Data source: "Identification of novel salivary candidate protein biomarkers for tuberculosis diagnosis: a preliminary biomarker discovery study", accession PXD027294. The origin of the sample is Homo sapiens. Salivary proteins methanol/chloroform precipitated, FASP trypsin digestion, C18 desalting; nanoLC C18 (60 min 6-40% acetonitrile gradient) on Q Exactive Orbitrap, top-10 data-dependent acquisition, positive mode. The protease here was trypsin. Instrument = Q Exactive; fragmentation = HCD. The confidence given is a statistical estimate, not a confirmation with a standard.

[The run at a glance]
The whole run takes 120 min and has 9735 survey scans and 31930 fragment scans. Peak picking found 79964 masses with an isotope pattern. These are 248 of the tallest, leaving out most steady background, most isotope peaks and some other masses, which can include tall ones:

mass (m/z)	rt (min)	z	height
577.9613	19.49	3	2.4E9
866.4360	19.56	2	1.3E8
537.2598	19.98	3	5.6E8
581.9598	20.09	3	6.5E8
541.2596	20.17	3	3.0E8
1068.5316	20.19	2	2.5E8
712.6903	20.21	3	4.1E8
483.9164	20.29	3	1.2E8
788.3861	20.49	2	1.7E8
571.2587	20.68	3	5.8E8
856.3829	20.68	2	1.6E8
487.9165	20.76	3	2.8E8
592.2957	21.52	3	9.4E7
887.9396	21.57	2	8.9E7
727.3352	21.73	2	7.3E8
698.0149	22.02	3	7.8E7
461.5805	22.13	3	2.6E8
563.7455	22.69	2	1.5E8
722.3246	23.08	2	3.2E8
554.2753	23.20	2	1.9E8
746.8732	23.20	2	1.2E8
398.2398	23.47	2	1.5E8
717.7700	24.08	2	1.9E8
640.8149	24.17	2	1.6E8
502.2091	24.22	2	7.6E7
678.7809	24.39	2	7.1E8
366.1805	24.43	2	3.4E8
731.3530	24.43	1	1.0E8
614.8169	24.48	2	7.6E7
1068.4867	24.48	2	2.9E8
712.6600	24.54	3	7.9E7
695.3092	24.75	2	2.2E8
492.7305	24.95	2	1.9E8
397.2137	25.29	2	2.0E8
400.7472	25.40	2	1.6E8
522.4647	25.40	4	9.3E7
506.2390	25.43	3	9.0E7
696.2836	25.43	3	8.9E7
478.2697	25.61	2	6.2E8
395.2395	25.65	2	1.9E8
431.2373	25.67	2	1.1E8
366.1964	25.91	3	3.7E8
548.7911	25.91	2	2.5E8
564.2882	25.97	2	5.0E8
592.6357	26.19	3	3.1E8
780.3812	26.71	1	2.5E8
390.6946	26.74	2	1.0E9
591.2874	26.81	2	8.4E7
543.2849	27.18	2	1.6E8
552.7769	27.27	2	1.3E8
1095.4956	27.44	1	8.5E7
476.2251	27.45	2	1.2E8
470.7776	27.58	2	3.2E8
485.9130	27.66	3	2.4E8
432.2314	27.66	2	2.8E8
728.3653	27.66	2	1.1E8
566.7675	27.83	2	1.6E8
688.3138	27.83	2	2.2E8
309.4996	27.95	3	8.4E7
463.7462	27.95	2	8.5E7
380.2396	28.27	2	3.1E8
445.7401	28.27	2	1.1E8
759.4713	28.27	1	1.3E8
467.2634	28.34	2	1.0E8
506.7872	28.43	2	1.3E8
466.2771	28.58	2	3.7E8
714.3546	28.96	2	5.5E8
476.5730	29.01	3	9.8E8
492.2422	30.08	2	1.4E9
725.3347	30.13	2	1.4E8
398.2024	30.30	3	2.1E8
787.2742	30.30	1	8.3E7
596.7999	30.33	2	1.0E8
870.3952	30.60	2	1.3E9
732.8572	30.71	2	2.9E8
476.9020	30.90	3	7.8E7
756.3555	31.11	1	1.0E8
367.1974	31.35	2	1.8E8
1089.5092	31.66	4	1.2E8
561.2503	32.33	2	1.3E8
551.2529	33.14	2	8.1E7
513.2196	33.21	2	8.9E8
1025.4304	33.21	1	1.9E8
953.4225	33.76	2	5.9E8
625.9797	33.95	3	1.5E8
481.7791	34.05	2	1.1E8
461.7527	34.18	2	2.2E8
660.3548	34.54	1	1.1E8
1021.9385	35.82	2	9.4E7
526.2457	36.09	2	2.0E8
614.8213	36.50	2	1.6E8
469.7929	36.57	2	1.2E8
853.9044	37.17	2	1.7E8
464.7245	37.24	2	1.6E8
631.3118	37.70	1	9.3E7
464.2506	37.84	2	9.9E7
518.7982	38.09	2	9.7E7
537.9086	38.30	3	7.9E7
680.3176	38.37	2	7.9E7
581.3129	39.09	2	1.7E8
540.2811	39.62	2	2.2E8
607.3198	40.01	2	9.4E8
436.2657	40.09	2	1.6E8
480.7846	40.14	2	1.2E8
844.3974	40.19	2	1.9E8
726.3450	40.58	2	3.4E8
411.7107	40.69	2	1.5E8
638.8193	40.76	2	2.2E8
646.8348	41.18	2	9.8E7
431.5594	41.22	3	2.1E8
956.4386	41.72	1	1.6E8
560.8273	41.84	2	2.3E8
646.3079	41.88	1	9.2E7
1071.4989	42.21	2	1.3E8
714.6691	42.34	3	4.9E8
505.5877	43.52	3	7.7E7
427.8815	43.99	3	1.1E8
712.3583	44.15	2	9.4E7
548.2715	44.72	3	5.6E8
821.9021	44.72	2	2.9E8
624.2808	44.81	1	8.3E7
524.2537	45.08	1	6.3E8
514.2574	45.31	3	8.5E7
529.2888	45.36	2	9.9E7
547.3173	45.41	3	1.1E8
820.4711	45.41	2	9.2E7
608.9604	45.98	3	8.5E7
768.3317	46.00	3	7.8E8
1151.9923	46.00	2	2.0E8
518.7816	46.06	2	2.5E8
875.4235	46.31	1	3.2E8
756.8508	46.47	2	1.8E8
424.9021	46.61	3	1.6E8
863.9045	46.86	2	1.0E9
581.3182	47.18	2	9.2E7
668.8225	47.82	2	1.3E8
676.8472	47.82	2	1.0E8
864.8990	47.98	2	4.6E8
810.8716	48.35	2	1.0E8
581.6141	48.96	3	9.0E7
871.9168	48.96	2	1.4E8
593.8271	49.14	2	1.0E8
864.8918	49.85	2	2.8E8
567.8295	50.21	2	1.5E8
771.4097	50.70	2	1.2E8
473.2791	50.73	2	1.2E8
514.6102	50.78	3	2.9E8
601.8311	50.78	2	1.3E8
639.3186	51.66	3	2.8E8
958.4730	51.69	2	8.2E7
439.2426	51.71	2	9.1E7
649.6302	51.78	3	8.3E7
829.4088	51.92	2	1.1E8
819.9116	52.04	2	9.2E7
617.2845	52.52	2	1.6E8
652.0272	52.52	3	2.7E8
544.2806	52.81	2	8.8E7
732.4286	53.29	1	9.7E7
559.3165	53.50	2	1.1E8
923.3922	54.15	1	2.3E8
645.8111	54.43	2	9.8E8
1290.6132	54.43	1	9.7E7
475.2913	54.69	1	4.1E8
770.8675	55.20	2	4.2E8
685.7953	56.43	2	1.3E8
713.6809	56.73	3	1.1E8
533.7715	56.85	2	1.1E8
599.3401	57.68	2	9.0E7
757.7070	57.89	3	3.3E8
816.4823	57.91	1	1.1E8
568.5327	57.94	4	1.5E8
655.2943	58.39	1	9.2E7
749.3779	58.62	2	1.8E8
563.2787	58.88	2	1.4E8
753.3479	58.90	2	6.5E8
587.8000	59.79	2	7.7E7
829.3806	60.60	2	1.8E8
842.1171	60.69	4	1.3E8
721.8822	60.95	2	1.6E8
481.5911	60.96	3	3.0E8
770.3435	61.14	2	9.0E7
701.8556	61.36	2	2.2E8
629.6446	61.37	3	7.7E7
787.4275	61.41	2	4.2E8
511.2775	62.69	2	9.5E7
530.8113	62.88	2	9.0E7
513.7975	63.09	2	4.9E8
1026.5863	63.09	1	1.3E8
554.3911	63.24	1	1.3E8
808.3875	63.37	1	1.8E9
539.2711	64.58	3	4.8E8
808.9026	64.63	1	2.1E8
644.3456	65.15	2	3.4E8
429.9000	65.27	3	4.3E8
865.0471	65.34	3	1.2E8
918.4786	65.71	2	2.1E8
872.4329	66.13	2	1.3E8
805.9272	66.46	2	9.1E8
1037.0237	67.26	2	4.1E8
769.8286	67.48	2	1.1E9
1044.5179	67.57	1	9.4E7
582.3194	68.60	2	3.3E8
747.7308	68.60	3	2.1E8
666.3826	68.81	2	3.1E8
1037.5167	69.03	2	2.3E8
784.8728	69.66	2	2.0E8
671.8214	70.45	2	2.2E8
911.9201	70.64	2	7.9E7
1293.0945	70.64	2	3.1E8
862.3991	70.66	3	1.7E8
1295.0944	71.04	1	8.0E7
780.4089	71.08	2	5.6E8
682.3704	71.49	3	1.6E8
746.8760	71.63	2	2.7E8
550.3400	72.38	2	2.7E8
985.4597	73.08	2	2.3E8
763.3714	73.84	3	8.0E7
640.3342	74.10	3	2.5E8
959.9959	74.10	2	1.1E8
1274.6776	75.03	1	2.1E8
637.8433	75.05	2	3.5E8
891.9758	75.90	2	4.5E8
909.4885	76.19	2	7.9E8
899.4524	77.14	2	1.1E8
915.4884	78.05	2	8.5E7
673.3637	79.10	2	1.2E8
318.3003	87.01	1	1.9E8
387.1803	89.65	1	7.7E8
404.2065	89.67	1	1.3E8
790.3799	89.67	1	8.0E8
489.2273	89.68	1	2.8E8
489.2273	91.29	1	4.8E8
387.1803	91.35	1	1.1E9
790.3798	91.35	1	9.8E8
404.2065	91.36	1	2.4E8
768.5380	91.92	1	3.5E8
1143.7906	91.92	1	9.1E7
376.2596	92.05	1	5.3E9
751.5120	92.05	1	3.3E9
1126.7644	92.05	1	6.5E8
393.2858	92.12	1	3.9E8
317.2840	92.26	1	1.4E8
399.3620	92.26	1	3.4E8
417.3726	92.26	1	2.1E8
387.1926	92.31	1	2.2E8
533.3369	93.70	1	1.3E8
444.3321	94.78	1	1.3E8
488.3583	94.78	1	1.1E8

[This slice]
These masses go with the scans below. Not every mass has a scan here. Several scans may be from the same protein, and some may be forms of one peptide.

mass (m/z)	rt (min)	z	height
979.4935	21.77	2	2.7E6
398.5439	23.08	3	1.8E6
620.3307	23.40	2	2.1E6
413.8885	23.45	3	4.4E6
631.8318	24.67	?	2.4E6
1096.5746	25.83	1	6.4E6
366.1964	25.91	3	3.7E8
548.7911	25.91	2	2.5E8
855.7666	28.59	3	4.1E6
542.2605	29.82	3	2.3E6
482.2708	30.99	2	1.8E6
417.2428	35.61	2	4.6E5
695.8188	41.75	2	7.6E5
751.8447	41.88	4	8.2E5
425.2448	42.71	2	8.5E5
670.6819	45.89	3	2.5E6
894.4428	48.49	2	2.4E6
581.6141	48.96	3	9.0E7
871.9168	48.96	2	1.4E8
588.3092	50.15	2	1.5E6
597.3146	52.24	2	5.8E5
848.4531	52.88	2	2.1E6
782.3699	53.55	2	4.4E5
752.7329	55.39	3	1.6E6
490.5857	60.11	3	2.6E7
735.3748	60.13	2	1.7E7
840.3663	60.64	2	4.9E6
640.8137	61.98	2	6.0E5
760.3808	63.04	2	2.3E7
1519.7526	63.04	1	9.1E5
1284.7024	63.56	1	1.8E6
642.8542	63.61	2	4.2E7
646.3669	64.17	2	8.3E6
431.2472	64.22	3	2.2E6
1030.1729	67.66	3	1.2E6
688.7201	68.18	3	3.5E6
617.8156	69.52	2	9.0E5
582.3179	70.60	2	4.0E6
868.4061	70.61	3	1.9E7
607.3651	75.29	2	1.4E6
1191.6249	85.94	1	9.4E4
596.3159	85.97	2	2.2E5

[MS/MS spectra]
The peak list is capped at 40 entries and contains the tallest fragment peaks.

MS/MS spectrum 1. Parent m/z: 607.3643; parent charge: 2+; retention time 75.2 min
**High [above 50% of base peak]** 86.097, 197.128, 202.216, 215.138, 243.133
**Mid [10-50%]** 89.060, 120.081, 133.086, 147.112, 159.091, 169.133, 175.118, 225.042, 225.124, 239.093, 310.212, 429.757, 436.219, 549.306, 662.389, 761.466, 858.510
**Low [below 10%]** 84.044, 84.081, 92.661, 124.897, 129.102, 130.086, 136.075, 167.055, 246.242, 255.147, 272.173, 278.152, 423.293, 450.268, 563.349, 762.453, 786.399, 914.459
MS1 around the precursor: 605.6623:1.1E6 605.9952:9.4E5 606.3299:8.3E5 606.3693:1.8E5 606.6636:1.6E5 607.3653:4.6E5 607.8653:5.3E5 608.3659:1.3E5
Proposed peptides:
#1 ELLPVLISAMK (confidence 99%)
From: Vinculin (VCL, P18206)
Peak identities: 84.044 is immonium E-18 | 84.081 is immonium K-17 | 86.097 is immonium L/I | 129.102 is y1-18 | 130.086 is y1-17 | 147.112 is y1 | 169.133 is internal PV-28 | 197.128 is internal PV | 215.138 is a2 | 225.124 is b2-18 | 243.133 is b2 | 278.152 is y2 | 310.212 is internal LPV | 423.293 is internal LLPV | 429.757 is y8^2+ | 436.219 is y4 | 549.306 is y5 | 662.389 is y6 | 858.510 is y8

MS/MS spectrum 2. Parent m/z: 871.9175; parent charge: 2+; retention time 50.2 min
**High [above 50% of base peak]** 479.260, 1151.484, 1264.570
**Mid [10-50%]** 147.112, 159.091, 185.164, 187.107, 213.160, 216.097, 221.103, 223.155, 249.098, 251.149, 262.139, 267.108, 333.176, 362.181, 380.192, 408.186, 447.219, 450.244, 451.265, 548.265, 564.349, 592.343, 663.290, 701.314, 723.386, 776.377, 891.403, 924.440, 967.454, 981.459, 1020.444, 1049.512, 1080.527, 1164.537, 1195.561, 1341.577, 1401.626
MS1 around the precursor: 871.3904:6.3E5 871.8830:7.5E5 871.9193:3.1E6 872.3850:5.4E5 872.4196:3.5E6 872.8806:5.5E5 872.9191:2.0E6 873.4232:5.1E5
Proposed peptides:
#1 VIEHIMEDLDTNADK (confidence 99%)
From: Protein S100-A9 (S100A9, P06702)
Peak identities: 147.112 is y1 | 185.164 is a2 | 213.160 is b2 | 216.097 is internal TN | 223.155 is internal HI-28 | 249.098 is internal EH-18 | 251.149 is internal HI | 262.139 is y2 | 267.108 is internal EH | 333.176 is y3 | 362.181 is internal IEH-18 | 380.192 is internal IEH | 447.219 is y4 | 451.265 is a4 | 479.260 is b4 | 548.265 is y5 | 564.349 is a5 | 592.343 is b5 | 663.290 is y6 | 701.314 is y12^2+ | 723.386 is b6 | 776.377 is y7 | 891.403 is y8 | 967.454 is b8 | 1020.444 is y9 | 1080.527 is b9 | 1151.484 is y10 | 1195.561 is b10 | 1264.570 is y11 | 1401.626 is y12

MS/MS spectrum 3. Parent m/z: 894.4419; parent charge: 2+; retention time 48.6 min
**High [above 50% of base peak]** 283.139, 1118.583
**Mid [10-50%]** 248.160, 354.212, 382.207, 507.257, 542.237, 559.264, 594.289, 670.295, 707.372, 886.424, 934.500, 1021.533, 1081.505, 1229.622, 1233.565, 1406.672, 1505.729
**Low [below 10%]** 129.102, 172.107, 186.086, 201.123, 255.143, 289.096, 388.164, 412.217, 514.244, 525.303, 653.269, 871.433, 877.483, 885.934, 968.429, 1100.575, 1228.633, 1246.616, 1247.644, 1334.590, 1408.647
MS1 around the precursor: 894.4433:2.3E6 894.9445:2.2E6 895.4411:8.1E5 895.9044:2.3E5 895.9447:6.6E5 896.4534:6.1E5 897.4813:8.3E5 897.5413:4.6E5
Proposed peptides:
#1 PGQVC[Carbamidomethyl]QPSGGILSC[Carbamidomethyl]VTK (confidence 99%)
From: IgGFc-binding protein (FCGBP, Q9Y6R7)
Peak identities: 129.102 is y1-18 | 186.086 is internal GQ | 201.123 is internal LS | 248.160 is y2 | 255.143 is a3 | 283.139 is b3 | 289.096 is internal C[Carbamidomethyl]Q | 354.212 is a4 | 382.207 is b4 | 388.164 is internal QVC[Carbamidomethyl] | 412.217 is internal PSGGI | 507.257 is y4 | 514.244 is a5 | 525.303 is internal PSGGIL | 542.237 is b5 | 594.289 is y5 | 653.269 is b6-17 | 670.295 is b6 | 707.372 is y6 | 877.483 is y8 | 885.934 is p-17^2+ | 934.500 is y9 | 968.429 is b10 | 1021.533 is y10 | 1081.505 is b11 | 1100.575 is y11-18 | 1118.583 is y11 | 1228.633 is y12-18 | 1229.622 is y12-17 | 1406.672 is y13 | 1505.729 is y14

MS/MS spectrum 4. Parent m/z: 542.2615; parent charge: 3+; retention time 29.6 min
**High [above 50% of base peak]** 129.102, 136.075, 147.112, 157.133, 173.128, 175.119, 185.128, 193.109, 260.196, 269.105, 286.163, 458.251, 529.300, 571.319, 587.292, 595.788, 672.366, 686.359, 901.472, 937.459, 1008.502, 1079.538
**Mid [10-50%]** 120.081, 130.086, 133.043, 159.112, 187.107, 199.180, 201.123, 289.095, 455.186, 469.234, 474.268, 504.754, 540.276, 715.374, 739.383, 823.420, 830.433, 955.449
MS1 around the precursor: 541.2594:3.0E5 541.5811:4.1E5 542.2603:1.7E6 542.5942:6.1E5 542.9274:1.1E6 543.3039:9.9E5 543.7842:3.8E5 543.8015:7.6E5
Proposed peptides:
#1 VSAC[Carbamidomethyl]QAAGGHVEPWR (confidence 99%)
From: IgGFc-binding protein (FCGBP, Q9Y6R7)
Peak identities: 133.043 is immonium C(cam) | 159.112 is a2 | 175.119 is y1 | 187.107 is b2 | 458.251 is y3 | 469.234 is y8^2+ | 504.754 is y9^2+ | 540.276 is y10^2+ | 587.292 is y4 | 595.788 is y11-17^2+ | 686.359 is y5 | 823.420 is y6 | 937.459 is y8 | 1008.502 is y9 | 1079.538 is y10

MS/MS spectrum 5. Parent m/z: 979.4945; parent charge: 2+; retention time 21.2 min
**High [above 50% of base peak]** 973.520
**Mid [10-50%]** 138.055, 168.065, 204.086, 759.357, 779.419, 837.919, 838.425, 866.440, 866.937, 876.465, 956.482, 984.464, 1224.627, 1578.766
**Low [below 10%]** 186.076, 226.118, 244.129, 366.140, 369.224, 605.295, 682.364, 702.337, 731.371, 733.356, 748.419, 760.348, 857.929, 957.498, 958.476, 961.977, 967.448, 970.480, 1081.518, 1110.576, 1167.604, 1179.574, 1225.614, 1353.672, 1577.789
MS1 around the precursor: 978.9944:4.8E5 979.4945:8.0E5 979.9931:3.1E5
Proposed peptides: no peptide assigned

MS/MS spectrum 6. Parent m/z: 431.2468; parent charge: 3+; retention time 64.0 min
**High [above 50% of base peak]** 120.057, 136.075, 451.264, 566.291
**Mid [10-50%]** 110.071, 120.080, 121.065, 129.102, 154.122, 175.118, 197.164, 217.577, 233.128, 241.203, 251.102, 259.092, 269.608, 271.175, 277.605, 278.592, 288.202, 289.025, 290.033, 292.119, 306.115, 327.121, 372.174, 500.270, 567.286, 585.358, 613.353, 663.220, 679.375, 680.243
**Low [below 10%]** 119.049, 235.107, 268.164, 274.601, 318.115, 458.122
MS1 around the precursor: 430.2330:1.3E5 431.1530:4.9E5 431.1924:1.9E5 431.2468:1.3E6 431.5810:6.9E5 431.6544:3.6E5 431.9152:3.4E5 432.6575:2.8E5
Proposed peptides:
#1 KIEEILDYLR (confidence 99%)
From: Carbonic anhydrase 6 (CA6, P23280)
Peak identities: 136.075 is immonium Y | 175.118 is y1 | 259.092 is internal EE | 271.175 is y2-17 | 288.202 is y2 | 372.174 is internal IEE | 451.264 is y3 | 500.270 is b4 | 566.291 is y4 | 585.358 is a5 | 613.353 is b5 | 679.375 is y5

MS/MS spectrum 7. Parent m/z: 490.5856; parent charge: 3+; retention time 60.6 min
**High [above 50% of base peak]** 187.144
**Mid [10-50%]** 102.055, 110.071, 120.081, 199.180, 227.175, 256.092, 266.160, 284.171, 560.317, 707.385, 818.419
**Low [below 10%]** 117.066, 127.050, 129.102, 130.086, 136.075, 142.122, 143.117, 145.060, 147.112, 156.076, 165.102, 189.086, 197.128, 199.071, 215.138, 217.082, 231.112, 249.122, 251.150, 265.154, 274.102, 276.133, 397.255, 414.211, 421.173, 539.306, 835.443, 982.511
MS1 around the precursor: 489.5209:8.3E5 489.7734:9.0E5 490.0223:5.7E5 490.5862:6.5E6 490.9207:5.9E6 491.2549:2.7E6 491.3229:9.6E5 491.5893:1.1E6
Proposed peptides:
#1 TLGSEFQFYLHK (confidence 99%)
From: Carbonic anhydrase 6 (CA6, P23280)
Peak identities: 102.055 is immonium E | 110.071 is immonium H | 117.066 is internal GS-28 | 120.081 is immonium F | 127.050 is internal GS-18 | 129.102 is y1-18 | 130.086 is y1-17 | 136.075 is immonium Y | 145.060 is internal GS | 147.112 is y1 | 187.144 is a2 | 189.086 is internal SE-28 | 197.128 is b2-18 | 199.071 is internal SE-18 | 215.138 is b2 | 217.082 is internal SE | 251.150 is internal LH | 256.092 is internal GSE-18 | 266.160 is y2-18 | 274.102 is internal GSE | 276.133 is internal FQ | 284.171 is y2 | 397.255 is y3 | 414.211 is internal YLH | 421.173 is internal GSEF | 560.317 is y4 | 707.385 is y5 | 818.419 is y6-17 | 835.443 is y6 | 982.511 is y7

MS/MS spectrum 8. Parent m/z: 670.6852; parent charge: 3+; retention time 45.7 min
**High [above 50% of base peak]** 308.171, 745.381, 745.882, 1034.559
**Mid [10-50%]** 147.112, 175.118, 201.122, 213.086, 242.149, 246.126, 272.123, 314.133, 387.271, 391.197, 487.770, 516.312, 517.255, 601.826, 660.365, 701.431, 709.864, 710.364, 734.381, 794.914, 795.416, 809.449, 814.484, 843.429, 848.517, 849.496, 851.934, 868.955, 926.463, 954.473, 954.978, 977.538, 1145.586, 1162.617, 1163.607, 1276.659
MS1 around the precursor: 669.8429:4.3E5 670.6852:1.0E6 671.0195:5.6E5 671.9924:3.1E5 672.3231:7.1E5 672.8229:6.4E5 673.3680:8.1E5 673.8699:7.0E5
Proposed peptides:
#1 LGHPDTLNQGEFK[Carbamidomethyl]ELVR (confidence 90%)
From: Protein S100-A9 (S100A9, P06702)
Peak identities: 175.118 is y1 | 308.171 is b3 | 314.133 is internal PDT | 387.271 is y3 | 516.312 is y4 | 517.255 is b10^2+ | 701.431 is y5 | 734.381 is b7 | 843.429 is y14-17^2+ | 851.934 is y14^2+ | 977.538 is y7 | 1034.559 is y8 | 1145.586 is y9-17 | 1162.617 is y9 | 1276.659 is y10

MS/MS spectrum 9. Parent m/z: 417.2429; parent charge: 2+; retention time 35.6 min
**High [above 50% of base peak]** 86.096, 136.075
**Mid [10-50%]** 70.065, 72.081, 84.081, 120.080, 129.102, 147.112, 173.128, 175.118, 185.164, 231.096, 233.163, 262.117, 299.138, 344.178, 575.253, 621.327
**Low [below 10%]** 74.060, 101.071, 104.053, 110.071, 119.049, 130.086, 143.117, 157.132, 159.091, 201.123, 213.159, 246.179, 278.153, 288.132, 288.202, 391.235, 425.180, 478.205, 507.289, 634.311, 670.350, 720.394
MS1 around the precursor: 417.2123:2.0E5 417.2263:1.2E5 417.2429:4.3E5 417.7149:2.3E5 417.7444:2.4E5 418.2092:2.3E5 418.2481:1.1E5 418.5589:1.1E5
Proposed peptides:
#1 LTLDLMK (confidence 35%)
#2 LTVELMK (confidence 20%)
#3 TLDIMLK (confidence 15%)
#4 another sequence or form (confidence 30%)
Peak identities for the first candidate: 74.060 is immonium T | 84.081 is immonium K-17 | 86.096 is immonium L/I | 104.053 is immonium M | 129.102 is y1-18 | 130.086 is y1-17 | 147.112 is y1 | 278.153 is y2 | 391.235 is y3 | 720.394 is y6

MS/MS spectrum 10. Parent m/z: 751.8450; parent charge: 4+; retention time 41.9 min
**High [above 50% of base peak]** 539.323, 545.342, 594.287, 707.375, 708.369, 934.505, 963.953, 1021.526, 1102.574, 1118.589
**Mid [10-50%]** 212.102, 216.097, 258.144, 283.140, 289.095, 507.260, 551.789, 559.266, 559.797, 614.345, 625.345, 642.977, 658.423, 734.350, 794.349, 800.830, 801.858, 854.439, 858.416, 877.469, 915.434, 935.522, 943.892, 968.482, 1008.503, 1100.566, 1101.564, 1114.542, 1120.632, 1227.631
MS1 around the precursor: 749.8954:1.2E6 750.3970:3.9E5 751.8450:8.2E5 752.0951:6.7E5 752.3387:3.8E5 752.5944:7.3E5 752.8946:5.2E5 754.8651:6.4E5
Compared with scan 3, this peptide measures about 1216.48 Da heavier. Recurring here: that scan's y4, y5, y6, y8, y9, y10 and y11.
Proposed peptides:
#1 GMVC[Carbamidomethyl]QEHSC[Carbamidomethyl]KPGQVC[Carbamidomethyl]QPSGGILSC[Carbamidomethyl]VTK (confidence 90%)
From: IgGFc-binding protein (FCGBP, Q9Y6R7)
Peak identities: 283.140 is internal PGQ | 507.260 is y4 | 559.797 is y11^2+ | 594.287 is y5 | 707.375 is y6 | 877.469 is y8 | 934.505 is y9 | 943.892 is b16^2+ | 1021.526 is y10 | 1100.566 is y11-18 | 1101.564 is y11-17 | 1102.574 is y11-17 13C | 1118.589 is y11

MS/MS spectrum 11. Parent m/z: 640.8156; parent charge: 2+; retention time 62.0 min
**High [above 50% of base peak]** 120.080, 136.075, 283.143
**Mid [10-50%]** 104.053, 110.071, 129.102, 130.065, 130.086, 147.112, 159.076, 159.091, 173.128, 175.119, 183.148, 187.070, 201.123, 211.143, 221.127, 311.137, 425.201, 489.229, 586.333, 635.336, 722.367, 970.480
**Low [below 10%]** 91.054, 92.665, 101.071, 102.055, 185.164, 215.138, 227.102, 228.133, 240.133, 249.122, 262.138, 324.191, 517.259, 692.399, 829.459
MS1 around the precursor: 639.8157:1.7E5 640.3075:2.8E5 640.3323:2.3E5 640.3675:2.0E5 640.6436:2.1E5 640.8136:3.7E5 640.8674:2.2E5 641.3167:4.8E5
Proposed peptides:
#1 YFTFSPIYDK (confidence 99%)
From: Beta-mannosidase (MANBA, O00462)
Peak identities: 120.080 is immonium F | 129.102 is y1-18 | 130.086 is y1-17 | 136.075 is immonium Y | 147.112 is y1 | 183.148 is internal PI-28 | 211.143 is internal PI | 221.127 is internal FT-28 | 249.122 is internal FT | 262.138 is y2 | 283.143 is a2 | 311.137 is b2 | 425.201 is y3 | 489.229 is internal PIYD | 635.336 is y5 | 722.367 is y6 | 970.480 is y8

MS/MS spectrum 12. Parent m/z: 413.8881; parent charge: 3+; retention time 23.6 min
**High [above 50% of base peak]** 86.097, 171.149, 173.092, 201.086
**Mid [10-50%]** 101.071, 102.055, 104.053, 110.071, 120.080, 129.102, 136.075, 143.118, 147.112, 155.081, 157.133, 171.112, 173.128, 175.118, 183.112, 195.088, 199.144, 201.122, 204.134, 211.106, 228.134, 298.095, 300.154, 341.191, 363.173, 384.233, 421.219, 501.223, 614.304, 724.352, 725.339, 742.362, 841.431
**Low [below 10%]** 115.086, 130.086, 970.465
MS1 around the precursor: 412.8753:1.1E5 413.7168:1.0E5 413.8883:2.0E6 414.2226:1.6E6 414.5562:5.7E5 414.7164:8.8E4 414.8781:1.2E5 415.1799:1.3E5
Proposed peptides:
#1 VVAEVQIC[Carbamidomethyl]HGK (confidence 99%)
From: IgGFc-binding protein (FCGBP, Q9Y6R7)
Peak identities: 86.097 is immonium L/I | 101.071 is immonium Q | 102.055 is immonium E | 110.071 is immonium H | 129.102 is y1-18 | 130.086 is y1-17 | 143.118 is internal VA-28 | 147.112 is y1 | 171.112 is internal VA | 171.149 is a2 | 173.092 is internal AE-28 | 195.088 is internal HG | 199.144 is b2 | 201.086 is internal AE | 204.134 is y2 | 228.134 is internal VQ | 298.095 is internal C[Carbamidomethyl]H | 300.154 is internal VAE | 341.191 is y3 | 363.173 is y6-17^2+ | 421.219 is y7^2+ | 501.223 is y4 | 614.304 is y5 | 725.339 is y6-17 | 742.362 is y6 | 841.431 is y7 | 970.465 is y8

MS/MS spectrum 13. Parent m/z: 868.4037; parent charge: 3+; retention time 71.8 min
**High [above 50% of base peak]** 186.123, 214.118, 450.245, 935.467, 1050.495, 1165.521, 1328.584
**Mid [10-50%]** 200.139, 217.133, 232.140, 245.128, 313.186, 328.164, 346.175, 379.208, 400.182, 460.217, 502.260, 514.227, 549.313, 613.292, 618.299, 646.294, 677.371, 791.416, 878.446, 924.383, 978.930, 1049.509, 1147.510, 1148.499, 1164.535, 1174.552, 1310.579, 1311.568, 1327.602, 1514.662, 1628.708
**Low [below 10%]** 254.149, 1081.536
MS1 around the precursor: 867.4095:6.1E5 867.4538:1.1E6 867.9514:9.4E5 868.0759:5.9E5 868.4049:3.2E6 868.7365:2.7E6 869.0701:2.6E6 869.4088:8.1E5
Proposed peptides: no confident match

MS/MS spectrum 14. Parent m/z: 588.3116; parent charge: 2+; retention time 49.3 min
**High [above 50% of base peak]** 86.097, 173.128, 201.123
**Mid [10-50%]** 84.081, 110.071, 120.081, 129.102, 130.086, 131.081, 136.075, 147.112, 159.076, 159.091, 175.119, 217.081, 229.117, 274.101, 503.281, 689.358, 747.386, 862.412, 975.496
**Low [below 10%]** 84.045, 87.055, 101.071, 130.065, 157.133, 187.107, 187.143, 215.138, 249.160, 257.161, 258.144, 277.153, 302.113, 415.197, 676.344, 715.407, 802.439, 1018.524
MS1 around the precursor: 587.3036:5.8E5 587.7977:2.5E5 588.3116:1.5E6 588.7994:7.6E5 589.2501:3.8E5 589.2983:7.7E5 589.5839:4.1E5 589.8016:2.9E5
Proposed peptides:
#1 SLLDASEEAIK (confidence 99%)
From: Vinculin (VCL, P18206)
Peak identities: 84.045 is immonium E-18 | 84.081 is immonium K-17 | 86.097 is immonium L/I | 129.102 is y1-18 | 130.086 is y1-17 | 147.112 is y1 | 173.128 is a2 | 201.123 is b2 | 217.081 is internal SE | 229.117 is internal LD | 676.344 is y6 | 747.386 is y7 | 862.412 is y8 | 975.496 is y9
Another precursor seems to contribute: SADTLWDIQK [z=2] - 159.076 is b2 | 274.101 is b3 | 503.281 is y4 | 689.358 is y5 | 802.439 is y6

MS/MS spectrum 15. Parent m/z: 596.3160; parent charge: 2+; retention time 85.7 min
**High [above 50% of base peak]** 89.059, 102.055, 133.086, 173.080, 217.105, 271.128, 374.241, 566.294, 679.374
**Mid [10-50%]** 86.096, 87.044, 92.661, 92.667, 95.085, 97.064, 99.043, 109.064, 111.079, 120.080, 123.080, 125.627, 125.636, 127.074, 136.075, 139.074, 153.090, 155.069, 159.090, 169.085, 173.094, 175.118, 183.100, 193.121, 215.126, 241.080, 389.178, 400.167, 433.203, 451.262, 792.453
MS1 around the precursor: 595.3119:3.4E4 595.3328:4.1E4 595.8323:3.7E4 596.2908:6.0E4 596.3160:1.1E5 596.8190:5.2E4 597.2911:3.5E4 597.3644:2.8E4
Against scan 6, this peptide measures about 100.10 Da lighter. Shared peaks include that scan's y1, y3, y4 and y5. Shifted by that mass: scan 6's b4 to 400.167 (b3 here).
Proposed peptides:
#1 [Formyl]-IEEILDYLR (confidence 85%)
#2 another sequence or form (confidence 15%)
From: Carbonic anhydrase 6 (CA6, P23280)
Peak identities: 86.096 is immonium L/I | 102.055 is immonium E | 136.075 is immonium Y | 175.118 is y1 | 271.128 is b2 | 400.167 is b3 | 451.262 is y3 | 566.294 is y4 | 679.374 is y5 | 792.453 is y6

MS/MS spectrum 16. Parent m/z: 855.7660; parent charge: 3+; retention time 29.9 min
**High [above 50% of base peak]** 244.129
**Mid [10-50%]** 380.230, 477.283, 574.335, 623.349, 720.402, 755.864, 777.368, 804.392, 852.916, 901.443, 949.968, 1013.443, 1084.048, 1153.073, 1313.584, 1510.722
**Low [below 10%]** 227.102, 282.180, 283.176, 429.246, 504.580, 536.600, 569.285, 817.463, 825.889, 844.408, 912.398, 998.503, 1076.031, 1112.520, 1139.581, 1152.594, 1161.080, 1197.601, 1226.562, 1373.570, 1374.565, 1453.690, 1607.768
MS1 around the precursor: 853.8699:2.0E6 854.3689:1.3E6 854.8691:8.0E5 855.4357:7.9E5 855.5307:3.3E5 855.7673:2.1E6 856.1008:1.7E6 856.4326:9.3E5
Proposed peptides: not identified

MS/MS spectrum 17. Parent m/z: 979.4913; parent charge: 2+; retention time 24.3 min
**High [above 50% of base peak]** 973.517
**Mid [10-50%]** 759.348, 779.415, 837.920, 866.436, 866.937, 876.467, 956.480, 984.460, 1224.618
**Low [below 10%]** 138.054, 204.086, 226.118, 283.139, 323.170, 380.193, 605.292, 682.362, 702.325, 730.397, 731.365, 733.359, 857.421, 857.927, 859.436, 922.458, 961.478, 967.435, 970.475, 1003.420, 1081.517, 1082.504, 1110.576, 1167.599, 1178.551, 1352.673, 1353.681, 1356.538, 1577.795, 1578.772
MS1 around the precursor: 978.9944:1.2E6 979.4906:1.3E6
Proposed peptides: no peptide assigned

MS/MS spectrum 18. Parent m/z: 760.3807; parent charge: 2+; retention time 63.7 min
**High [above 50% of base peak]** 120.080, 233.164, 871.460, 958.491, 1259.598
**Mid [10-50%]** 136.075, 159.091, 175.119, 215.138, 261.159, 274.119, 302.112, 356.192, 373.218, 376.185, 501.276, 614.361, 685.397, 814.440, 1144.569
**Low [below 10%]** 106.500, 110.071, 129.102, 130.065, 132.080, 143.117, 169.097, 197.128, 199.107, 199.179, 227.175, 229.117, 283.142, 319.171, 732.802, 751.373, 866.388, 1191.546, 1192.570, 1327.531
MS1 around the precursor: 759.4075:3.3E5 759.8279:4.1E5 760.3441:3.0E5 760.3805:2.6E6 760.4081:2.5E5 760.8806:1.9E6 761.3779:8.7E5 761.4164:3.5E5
Proposed peptides:
#1 FLDWSGEALQPTR (confidence 99%)
From: BPI fold-containing family B member 2 (BPIFB2, Q8N4F0)
Peak identities: 120.080 is immonium F | 159.091 is immonium W | 175.119 is y1 | 199.107 is internal PT | 229.117 is internal LD | 233.164 is a2 | 261.159 is b2 | 274.119 is internal WS | 302.112 is internal DW | 356.192 is y3-17 | 373.218 is y3 | 376.185 is b3 | 501.276 is y4 | 614.361 is y5 | 685.397 is y6 | 751.373 is p-18^2+ | 814.440 is y7 | 871.460 is y8 | 958.491 is y9 | 1144.569 is y10 | 1259.598 is y11

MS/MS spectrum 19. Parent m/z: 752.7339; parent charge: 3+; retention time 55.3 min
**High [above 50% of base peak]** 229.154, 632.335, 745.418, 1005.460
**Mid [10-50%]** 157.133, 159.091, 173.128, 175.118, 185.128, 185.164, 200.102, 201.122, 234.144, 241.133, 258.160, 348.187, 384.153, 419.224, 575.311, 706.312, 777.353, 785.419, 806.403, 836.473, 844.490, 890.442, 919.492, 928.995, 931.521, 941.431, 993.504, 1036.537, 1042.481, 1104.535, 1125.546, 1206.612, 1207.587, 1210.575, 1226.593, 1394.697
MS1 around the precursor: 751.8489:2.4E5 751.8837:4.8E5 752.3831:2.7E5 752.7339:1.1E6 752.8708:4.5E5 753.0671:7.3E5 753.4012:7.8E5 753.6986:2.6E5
Proposed peptides:
#1 ALSEEVRPQDTVSVIGGVAGGSK (confidence 99%)
From: Puromycin-sensitive aminopeptidase (NPEPPS, P55786)
Peak identities: 157.133 is a2 | 173.128 is internal LS-28 | 185.128 is b2 | 201.122 is internal LS | 234.144 is y2 | 348.187 is y4 | 419.224 is y5 | 575.311 is y7 | 632.335 is y8 | 745.418 is y9 | 785.419 is b7 | 844.490 is y10 | 919.492 is b18^2+ | 931.521 is y11 | 993.504 is b9-17 | 1036.537 is y21^2+ | 1125.546 is b10 | 1226.593 is b11 | 1394.697 is b13-18

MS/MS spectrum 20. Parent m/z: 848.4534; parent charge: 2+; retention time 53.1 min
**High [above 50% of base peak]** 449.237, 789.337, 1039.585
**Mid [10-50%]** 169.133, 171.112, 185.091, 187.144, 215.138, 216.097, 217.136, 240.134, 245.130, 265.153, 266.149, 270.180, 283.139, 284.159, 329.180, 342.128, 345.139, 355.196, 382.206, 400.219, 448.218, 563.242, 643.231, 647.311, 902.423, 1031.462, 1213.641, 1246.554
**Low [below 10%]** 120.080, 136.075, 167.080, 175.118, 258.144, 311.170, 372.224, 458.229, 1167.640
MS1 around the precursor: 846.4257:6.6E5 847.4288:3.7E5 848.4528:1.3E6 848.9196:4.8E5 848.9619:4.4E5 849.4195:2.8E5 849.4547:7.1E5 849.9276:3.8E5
Proposed peptides:
#1 TIENAQPILQIDNAR (confidence 75%)
#2 TINEAQPILQIDNAR (confidence 5%)
#3 another sequence or form (confidence 20%)
From: Keratin, type I cytoskeletal 16 (KRT16, P08779) (or a close relative), a common contaminant, if the peptide is right
Peak identities for the first candidate: 175.118 is y1 | 187.144 is a2 | 215.138 is b2 | 1039.585 is y9 | 1167.640 is y10

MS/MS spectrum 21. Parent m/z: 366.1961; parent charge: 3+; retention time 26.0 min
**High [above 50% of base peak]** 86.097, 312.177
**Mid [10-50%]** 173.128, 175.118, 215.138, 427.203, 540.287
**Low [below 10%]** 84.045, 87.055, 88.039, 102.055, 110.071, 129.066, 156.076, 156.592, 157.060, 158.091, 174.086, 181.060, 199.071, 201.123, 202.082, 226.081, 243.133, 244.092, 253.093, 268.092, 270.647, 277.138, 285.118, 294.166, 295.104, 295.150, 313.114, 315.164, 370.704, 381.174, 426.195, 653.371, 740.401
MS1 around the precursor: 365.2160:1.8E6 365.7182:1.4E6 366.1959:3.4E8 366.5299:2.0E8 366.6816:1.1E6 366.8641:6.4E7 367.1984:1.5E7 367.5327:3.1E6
Proposed peptides:
#1 LENSLLDHR (confidence 99%)
From: Carbonic anhydrase 6 (CA6, P23280)
Peak identities: 84.045 is immonium E-18 | 86.097 is immonium L/I | 87.055 is immonium N | 88.039 is immonium D | 102.055 is immonium E | 110.071 is immonium H | 156.592 is y2^2+ | 158.091 is y1-17 | 173.128 is internal SL-28 | 174.086 is internal NS-28 | 175.118 is y1 | 201.123 is internal SL | 202.082 is internal NS | 215.138 is a2 | 226.081 is internal EN-18 | 243.133 is b2 | 244.092 is internal EN | 253.093 is internal DH | 270.647 is y4^2+ | 294.166 is y2-18 | 295.150 is y2-17 | 312.177 is y2 | 315.164 is internal NSL | 370.704 is y6^2+ | 426.195 is b4-18 | 427.203 is y3 | 540.287 is y4 | 653.371 is y5 | 740.401 is y6

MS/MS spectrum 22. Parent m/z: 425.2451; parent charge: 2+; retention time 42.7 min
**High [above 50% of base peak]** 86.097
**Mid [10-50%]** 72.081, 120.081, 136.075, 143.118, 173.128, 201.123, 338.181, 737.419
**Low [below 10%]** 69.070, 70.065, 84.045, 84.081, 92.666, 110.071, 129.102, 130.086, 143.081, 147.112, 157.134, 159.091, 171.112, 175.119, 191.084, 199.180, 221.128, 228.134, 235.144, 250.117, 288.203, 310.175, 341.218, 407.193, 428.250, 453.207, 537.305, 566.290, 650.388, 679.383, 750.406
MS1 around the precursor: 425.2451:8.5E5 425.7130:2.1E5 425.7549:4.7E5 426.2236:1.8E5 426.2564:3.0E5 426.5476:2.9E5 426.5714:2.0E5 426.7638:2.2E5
Proposed peptides:
#1 VALLDYR (confidence 99%)
From: Translationally-controlled tumor protein (TPT1, P13693)
Peak identities: 72.081 is immonium V | 86.097 is immonium L/I | 136.075 is immonium Y | 143.118 is a2 | 171.112 is b2 | 175.119 is y1 | 338.181 is y2 | 453.207 is y3 | 566.290 is y4 | 679.383 is y5 | 750.406 is y6

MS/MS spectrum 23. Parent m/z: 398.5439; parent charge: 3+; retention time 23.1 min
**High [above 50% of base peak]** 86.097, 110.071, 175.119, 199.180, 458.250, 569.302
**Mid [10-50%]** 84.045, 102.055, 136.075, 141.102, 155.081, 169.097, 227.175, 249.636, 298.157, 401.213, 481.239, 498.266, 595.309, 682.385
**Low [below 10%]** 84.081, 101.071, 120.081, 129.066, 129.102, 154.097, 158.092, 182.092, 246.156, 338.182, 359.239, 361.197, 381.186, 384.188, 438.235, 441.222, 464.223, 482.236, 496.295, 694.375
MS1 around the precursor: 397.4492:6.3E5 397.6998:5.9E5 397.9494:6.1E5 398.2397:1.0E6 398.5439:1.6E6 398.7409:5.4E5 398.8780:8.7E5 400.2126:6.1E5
Proposed peptides:
#1 QAAGATVHPWR (confidence 99%)
From: IgGFc-binding protein (FCGBP, Q9Y6R7)
Peak identities: 84.045 is immonium Q-17 | 101.071 is a1 | 110.071 is immonium H | 158.092 is y1-17 | 175.119 is y1 | 182.092 is b2-18 | 298.157 is y4^2+ | 338.182 is internal TVH | 361.197 is y2 | 381.186 is b5-18 | 441.222 is y3-17 | 458.250 is y3 | 482.236 is b6-18 | 595.309 is y4 | 694.375 is y5

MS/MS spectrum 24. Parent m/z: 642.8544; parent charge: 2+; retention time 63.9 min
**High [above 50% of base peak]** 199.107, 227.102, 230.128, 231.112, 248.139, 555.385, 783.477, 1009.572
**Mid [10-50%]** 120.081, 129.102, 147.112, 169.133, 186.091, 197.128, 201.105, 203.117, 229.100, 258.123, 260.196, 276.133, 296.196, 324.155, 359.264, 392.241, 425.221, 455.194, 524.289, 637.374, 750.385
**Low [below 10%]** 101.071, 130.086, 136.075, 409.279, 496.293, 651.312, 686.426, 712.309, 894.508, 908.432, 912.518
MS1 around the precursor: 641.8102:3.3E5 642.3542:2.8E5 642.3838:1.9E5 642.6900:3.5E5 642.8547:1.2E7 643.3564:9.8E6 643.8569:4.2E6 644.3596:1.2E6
Proposed peptides:
#1 QFPEPMPVVLK (confidence 99%)
From: BPI fold-containing family B member 2 (BPIFB2, Q8N4F0)
Peak identities: 101.071 is a1 | 120.081 is immonium F | 129.102 is y1-18 | 130.086 is y1-17 | 147.112 is y1 | 169.133 is internal PV-28 | 197.128 is internal PV | 199.107 is internal PE-28 | 201.105 is internal PM-28 | 227.102 is internal PE | 229.100 is internal PM | 248.139 is a2 | 258.123 is b2-18 | 260.196 is y2 | 276.133 is b2 | 296.196 is internal PVV | 324.155 is internal PEP | 359.264 is y3 | 392.241 is y7^2+ | 409.279 is internal PVVL | 425.221 is internal PMPV | 455.194 is internal PEPM | 524.289 is internal PMPVV | 555.385 is y5 | 637.374 is internal PMPVVL | 651.312 is internal PEPMPV | 686.426 is y6 | 712.309 is b6-18 | 783.477 is y7 | 894.508 is y8-18 | 908.432 is b8-18 | 912.518 is y8 | 1009.572 is y9

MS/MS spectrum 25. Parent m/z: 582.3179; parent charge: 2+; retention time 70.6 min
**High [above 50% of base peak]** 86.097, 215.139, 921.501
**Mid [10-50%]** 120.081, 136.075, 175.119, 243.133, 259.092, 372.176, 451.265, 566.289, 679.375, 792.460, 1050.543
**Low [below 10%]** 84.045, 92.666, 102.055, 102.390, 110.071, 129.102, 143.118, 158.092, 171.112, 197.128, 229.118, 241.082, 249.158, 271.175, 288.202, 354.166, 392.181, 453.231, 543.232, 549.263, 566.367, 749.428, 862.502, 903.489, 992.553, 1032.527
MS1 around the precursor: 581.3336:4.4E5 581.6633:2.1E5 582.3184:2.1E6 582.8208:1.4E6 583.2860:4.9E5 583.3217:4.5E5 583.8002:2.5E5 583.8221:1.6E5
Against scan 15, this peptide measures about 28.00 Da lighter. The peaks in common include scan 15's y1, y3, y4, y5 and y6. Shifted by that mass: scan 15's b2 to 243.133, b3 to 372.176.
Proposed peptides:
#1 IEEILDYLR (confidence 99%)
From: Carbonic anhydrase 6 (CA6, P23280)
Peak identities: 84.045 is immonium E-18 | 86.097 is immonium L/I | 102.055 is immonium E | 136.075 is immonium Y | 158.092 is y1-17 | 175.119 is y1 | 215.139 is a2 | 229.118 is internal LD | 241.082 is internal EE-18 | 243.133 is b2 | 259.092 is internal EE | 271.175 is y2-17 | 288.202 is y2 | 354.166 is b3-18 | 372.176 is b3 | 392.181 is internal LDY | 451.265 is y3 | 549.263 is y4-17 | 566.289 is y4 | 679.375 is y5 | 792.460 is y6 | 903.489 is y7-18 | 921.501 is y7 | 1032.527 is y8-18 | 1050.543 is y8

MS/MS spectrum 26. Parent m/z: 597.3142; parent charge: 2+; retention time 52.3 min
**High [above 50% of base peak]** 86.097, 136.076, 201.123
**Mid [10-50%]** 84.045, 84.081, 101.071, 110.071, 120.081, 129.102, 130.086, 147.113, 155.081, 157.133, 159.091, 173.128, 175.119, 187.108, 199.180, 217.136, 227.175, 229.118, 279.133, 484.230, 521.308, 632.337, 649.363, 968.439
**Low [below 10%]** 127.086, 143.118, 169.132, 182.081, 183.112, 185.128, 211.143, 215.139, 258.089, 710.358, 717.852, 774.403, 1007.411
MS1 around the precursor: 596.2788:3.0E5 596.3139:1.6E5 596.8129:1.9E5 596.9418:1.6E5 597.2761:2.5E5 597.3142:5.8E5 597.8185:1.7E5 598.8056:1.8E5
Proposed peptides:
#1 ILPC[Carbamidomethyl]TDSFIK (confidence 45%)
#2 another sequence or form (confidence 55%)
From: Stomatin (STOM, P27105), if the peptide is right
Peak identities: 84.081 is immonium K-17 | 86.097 is immonium L/I | 120.081 is immonium F | 129.102 is y1-18 | 130.086 is y1-17 | 147.113 is y1 | 199.180 is a2 | 227.175 is b2 | 484.230 is y8^2+ | 710.358 is y6

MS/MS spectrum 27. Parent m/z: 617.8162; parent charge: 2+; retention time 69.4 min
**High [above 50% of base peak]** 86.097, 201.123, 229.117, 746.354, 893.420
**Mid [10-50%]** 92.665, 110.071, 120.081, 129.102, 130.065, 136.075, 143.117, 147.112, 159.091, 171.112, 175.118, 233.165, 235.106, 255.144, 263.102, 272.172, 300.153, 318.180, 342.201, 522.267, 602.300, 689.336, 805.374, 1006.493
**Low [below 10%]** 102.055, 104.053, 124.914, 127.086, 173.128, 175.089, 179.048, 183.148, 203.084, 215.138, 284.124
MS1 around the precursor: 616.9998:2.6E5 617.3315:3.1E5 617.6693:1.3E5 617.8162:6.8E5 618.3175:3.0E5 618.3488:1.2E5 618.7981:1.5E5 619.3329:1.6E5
Proposed peptides:
#1 DLLFGSGSWPR (confidence 99%)
From: Beta-hexosaminidase subunit alpha (HEXA, P06865)
Peak identities: 86.097 is immonium L/I | 120.081 is immonium F | 159.091 is immonium W | 175.118 is y1 | 201.123 is a2 | 229.117 is b2 | 255.144 is y2-17 | 272.172 is y2 | 318.180 is internal LFG | 342.201 is b3 | 602.300 is y5 | 689.336 is y6 | 746.354 is y7 | 893.420 is y8 | 1006.493 is y9

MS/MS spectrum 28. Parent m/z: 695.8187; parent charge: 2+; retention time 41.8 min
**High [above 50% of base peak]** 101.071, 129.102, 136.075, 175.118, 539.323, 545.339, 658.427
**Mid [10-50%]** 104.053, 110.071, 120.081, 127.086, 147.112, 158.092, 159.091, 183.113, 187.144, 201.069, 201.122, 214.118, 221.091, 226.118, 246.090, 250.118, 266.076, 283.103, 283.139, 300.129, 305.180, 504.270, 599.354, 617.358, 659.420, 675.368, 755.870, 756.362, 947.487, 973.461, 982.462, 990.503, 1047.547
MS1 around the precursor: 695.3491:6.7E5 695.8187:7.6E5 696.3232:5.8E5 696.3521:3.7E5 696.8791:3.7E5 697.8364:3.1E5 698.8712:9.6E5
Proposed peptides:
#1 MNYDSYLAQTGK (confidence 90%)
From: Prominin-1 (PROM1, O43490)
Peak identities: 101.071 is immonium Q | 104.053 is immonium M | 129.102 is y1-18 | 136.075 is immonium Y | 147.112 is y1 | 246.090 is b2 | 305.180 is y3 | 504.270 is y5 | 599.354 is y6-18 | 617.358 is y6

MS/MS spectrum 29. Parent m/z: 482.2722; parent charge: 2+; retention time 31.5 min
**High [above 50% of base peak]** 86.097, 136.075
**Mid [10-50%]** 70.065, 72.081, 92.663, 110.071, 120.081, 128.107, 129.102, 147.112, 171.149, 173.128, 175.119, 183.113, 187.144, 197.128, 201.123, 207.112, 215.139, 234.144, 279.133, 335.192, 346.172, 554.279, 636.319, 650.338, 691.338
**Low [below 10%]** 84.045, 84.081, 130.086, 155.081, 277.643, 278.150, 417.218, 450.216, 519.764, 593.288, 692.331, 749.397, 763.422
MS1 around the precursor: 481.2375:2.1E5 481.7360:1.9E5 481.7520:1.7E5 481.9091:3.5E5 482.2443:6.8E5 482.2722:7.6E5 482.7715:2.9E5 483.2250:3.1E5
Proposed peptides:
#1 LSLLSS[Formyl]TSK (confidence 80%)
#2 LSLLS[Formyl]STSK (confidence 5%)
#3 another sequence or form (confidence 15%)
From: Transcription factor AP-2-epsilon (TFAP2E, Q6VUC0) (or a close relative)
Peak identities for the first candidate: 84.081 is immonium K-17 | 86.097 is immonium L/I | 129.102 is y1-18 | 130.086 is y1-17 | 147.112 is y1 | 173.128 is a2 | 183.113 is b2-18 | 201.123 is b2 | 234.144 is y2 | 335.192 is y3 | 417.218 is y8-17^2+ | 450.216 is y4 | 650.338 is y6 | 763.422 is y7

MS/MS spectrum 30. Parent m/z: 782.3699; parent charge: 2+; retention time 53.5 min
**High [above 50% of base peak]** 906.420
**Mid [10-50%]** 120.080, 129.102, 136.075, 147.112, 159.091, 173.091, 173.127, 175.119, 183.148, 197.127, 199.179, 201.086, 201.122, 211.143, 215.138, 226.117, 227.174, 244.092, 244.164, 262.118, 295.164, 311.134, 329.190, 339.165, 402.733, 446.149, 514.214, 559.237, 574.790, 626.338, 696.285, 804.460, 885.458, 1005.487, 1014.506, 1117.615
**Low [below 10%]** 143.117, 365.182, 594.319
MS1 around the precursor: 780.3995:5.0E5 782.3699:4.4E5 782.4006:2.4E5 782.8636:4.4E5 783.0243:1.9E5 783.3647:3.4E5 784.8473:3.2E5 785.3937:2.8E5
Proposed peptides:
#1 DSNELVPLSEDSMK (confidence 90%)
From: Neutrophil cytosol factor 2 (NCF2, P19878)
Peak identities: 129.102 is y1-18 | 147.112 is y1 | 365.182 is y3 | 446.149 is b4 | 559.237 is b5 | 696.285 is y6 | 906.420 is y8 | 1005.487 is y9

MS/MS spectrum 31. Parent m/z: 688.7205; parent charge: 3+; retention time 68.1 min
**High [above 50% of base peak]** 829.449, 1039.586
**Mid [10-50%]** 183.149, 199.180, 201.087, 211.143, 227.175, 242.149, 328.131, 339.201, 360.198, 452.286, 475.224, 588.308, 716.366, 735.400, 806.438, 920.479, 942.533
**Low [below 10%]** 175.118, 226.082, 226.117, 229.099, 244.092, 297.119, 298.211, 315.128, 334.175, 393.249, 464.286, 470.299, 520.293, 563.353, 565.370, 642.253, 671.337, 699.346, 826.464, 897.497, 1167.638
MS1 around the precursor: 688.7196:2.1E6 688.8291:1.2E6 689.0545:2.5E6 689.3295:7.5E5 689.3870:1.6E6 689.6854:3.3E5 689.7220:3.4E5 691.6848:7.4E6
Proposed peptides:
#1 IIAATIENAQPILQIDNAR (confidence 99%)
From: Keratin, type I cytoskeletal 16 (KRT16, P08779) (or a close relative), a common contaminant
Peak identities: 175.118 is y1 | 183.149 is internal PI-28 | 199.180 is a2 | 211.143 is internal PI | 226.082 is internal EN-18 | 226.117 is internal QP | 227.175 is b2 | 242.149 is internal LQ | 244.092 is internal EN | 297.119 is internal ENA-18 | 298.211 is b3 | 315.128 is internal ENA | 339.201 is internal QPI | 360.198 is y3 | 452.286 is b5-18 | 470.299 is b5 | 475.224 is y4 | 520.293 is y9^2+ | 565.370 is b6-18 | 588.308 is y5 | 699.346 is y6-17 | 716.366 is y6 | 826.464 is b8 | 829.449 is y7 | 897.497 is b9 | 942.533 is y8 | 1039.586 is y9 | 1167.638 is y10

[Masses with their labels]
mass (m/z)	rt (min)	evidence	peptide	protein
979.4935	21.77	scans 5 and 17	unknown	-
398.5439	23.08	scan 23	QAAGATVHPWR	FCGBP
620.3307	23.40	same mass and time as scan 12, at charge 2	VVAEVQIC[Carbamidomethyl]HGK	FCGBP
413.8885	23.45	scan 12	VVAEVQIC[Carbamidomethyl]HGK	FCGBP
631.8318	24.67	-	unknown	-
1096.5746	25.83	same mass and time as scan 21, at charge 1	LENSLLDHR	CA6
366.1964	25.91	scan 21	LENSLLDHR	CA6
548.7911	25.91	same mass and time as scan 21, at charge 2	LENSLLDHR	CA6
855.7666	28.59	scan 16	unknown	-
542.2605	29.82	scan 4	VSAC[Carbamidomethyl]QAAGGHVEPWR	FCGBP
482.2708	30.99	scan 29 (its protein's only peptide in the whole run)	LSLLSS[Formyl]TSK (site uncertain)	TFAP2E (or a close relative) (rests on one peptide)
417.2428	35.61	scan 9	LTLDLMK (only a guess)	-
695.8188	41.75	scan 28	MNYDSYLAQTGK	PROM1
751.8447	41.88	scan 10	GMVC[Carbamidomethyl]QEHSC[Carbamidomethyl]KPGQVC[Carbamidomethyl]QPSGGILSC[Carbamidomethyl]VTK	FCGBP
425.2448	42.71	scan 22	VALLDYR	TPT1
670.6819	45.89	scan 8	LGHPDTLNQGEFK[Carbamidomethyl]ELVR	S100A9
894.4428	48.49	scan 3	PGQVC[Carbamidomethyl]QPSGGILSC[Carbamidomethyl]VTK	FCGBP
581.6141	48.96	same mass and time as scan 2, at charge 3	VIEHIMEDLDTNADK	S100A9
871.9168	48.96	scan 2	VIEHIMEDLDTNADK	S100A9
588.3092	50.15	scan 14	SLLDASEEAIK	VCL
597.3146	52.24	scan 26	ILPC[Carbamidomethyl]TDSFIK (only a guess)	STOM, if the peptide is right
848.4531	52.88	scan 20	TIENAQPILQIDNAR (uncertain)	KRT16 (or a close relative), a contaminant, if the peptide is right
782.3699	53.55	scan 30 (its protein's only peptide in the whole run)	DSNELVPLSEDSMK	NCF2 (rests on one peptide)
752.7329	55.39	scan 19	ALSEEVRPQDTVSVIGGVAGGSK	NPEPPS
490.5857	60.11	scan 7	TLGSEFQFYLHK	CA6
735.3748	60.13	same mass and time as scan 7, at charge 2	TLGSEFQFYLHK	CA6
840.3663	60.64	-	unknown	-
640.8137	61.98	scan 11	YFTFSPIYDK	MANBA
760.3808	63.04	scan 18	FLDWSGEALQPTR	BPIFB2
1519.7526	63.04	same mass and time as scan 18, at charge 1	FLDWSGEALQPTR	BPIFB2
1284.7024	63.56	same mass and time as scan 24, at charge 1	QFPEPMPVVLK	BPIFB2
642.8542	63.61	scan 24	QFPEPMPVVLK	BPIFB2
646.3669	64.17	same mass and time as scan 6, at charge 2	KIEEILDYLR	CA6
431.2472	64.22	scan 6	KIEEILDYLR	CA6
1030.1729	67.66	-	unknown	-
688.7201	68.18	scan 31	IIAATIENAQPILQIDNAR	KRT16 (or a close relative), a contaminant
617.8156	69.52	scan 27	DLLFGSGSWPR	HEXA
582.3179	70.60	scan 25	IEEILDYLR	CA6
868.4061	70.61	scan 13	unknown	-
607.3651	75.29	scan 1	ELLPVLISAMK	VCL
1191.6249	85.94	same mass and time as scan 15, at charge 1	[Formyl]-IEEILDYLR	CA6
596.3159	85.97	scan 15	[Formyl]-IEEILDYLR	CA6

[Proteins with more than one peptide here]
- Scans 1 and 14: 2 peptides of Vinculin (VCL, P18206). These scans cover residues 200-210 and 721-731 of its 1134 residues.
- Scans 2 and 8: 2 peptides of Protein S100-A9 (S100A9, P06702). These scans cover residues 26-42 and 58-72 of its 114 residues.
- Scans 3, 4, 10, 12 and 23: 5 peptides of IgGFc-binding protein (FCGBP, Q9Y6R7). These scans cover residues 1117-1127, 1509-1523, 1616-1642 and 5277-5287 of its 5405 residues.
- Scans 6, 7, 15, 21 and 25: 4 peptides of Carbonic anhydrase 6 (CA6, P23280). These scans cover residues 247-255 and 284-304 of its 308 residues.
- Scans 18 and 24: 2 peptides of BPI fold-containing family B member 2 (BPIFB2, Q8N4F0). These scans cover residues 56-68 and 307-317 of its 458 residues.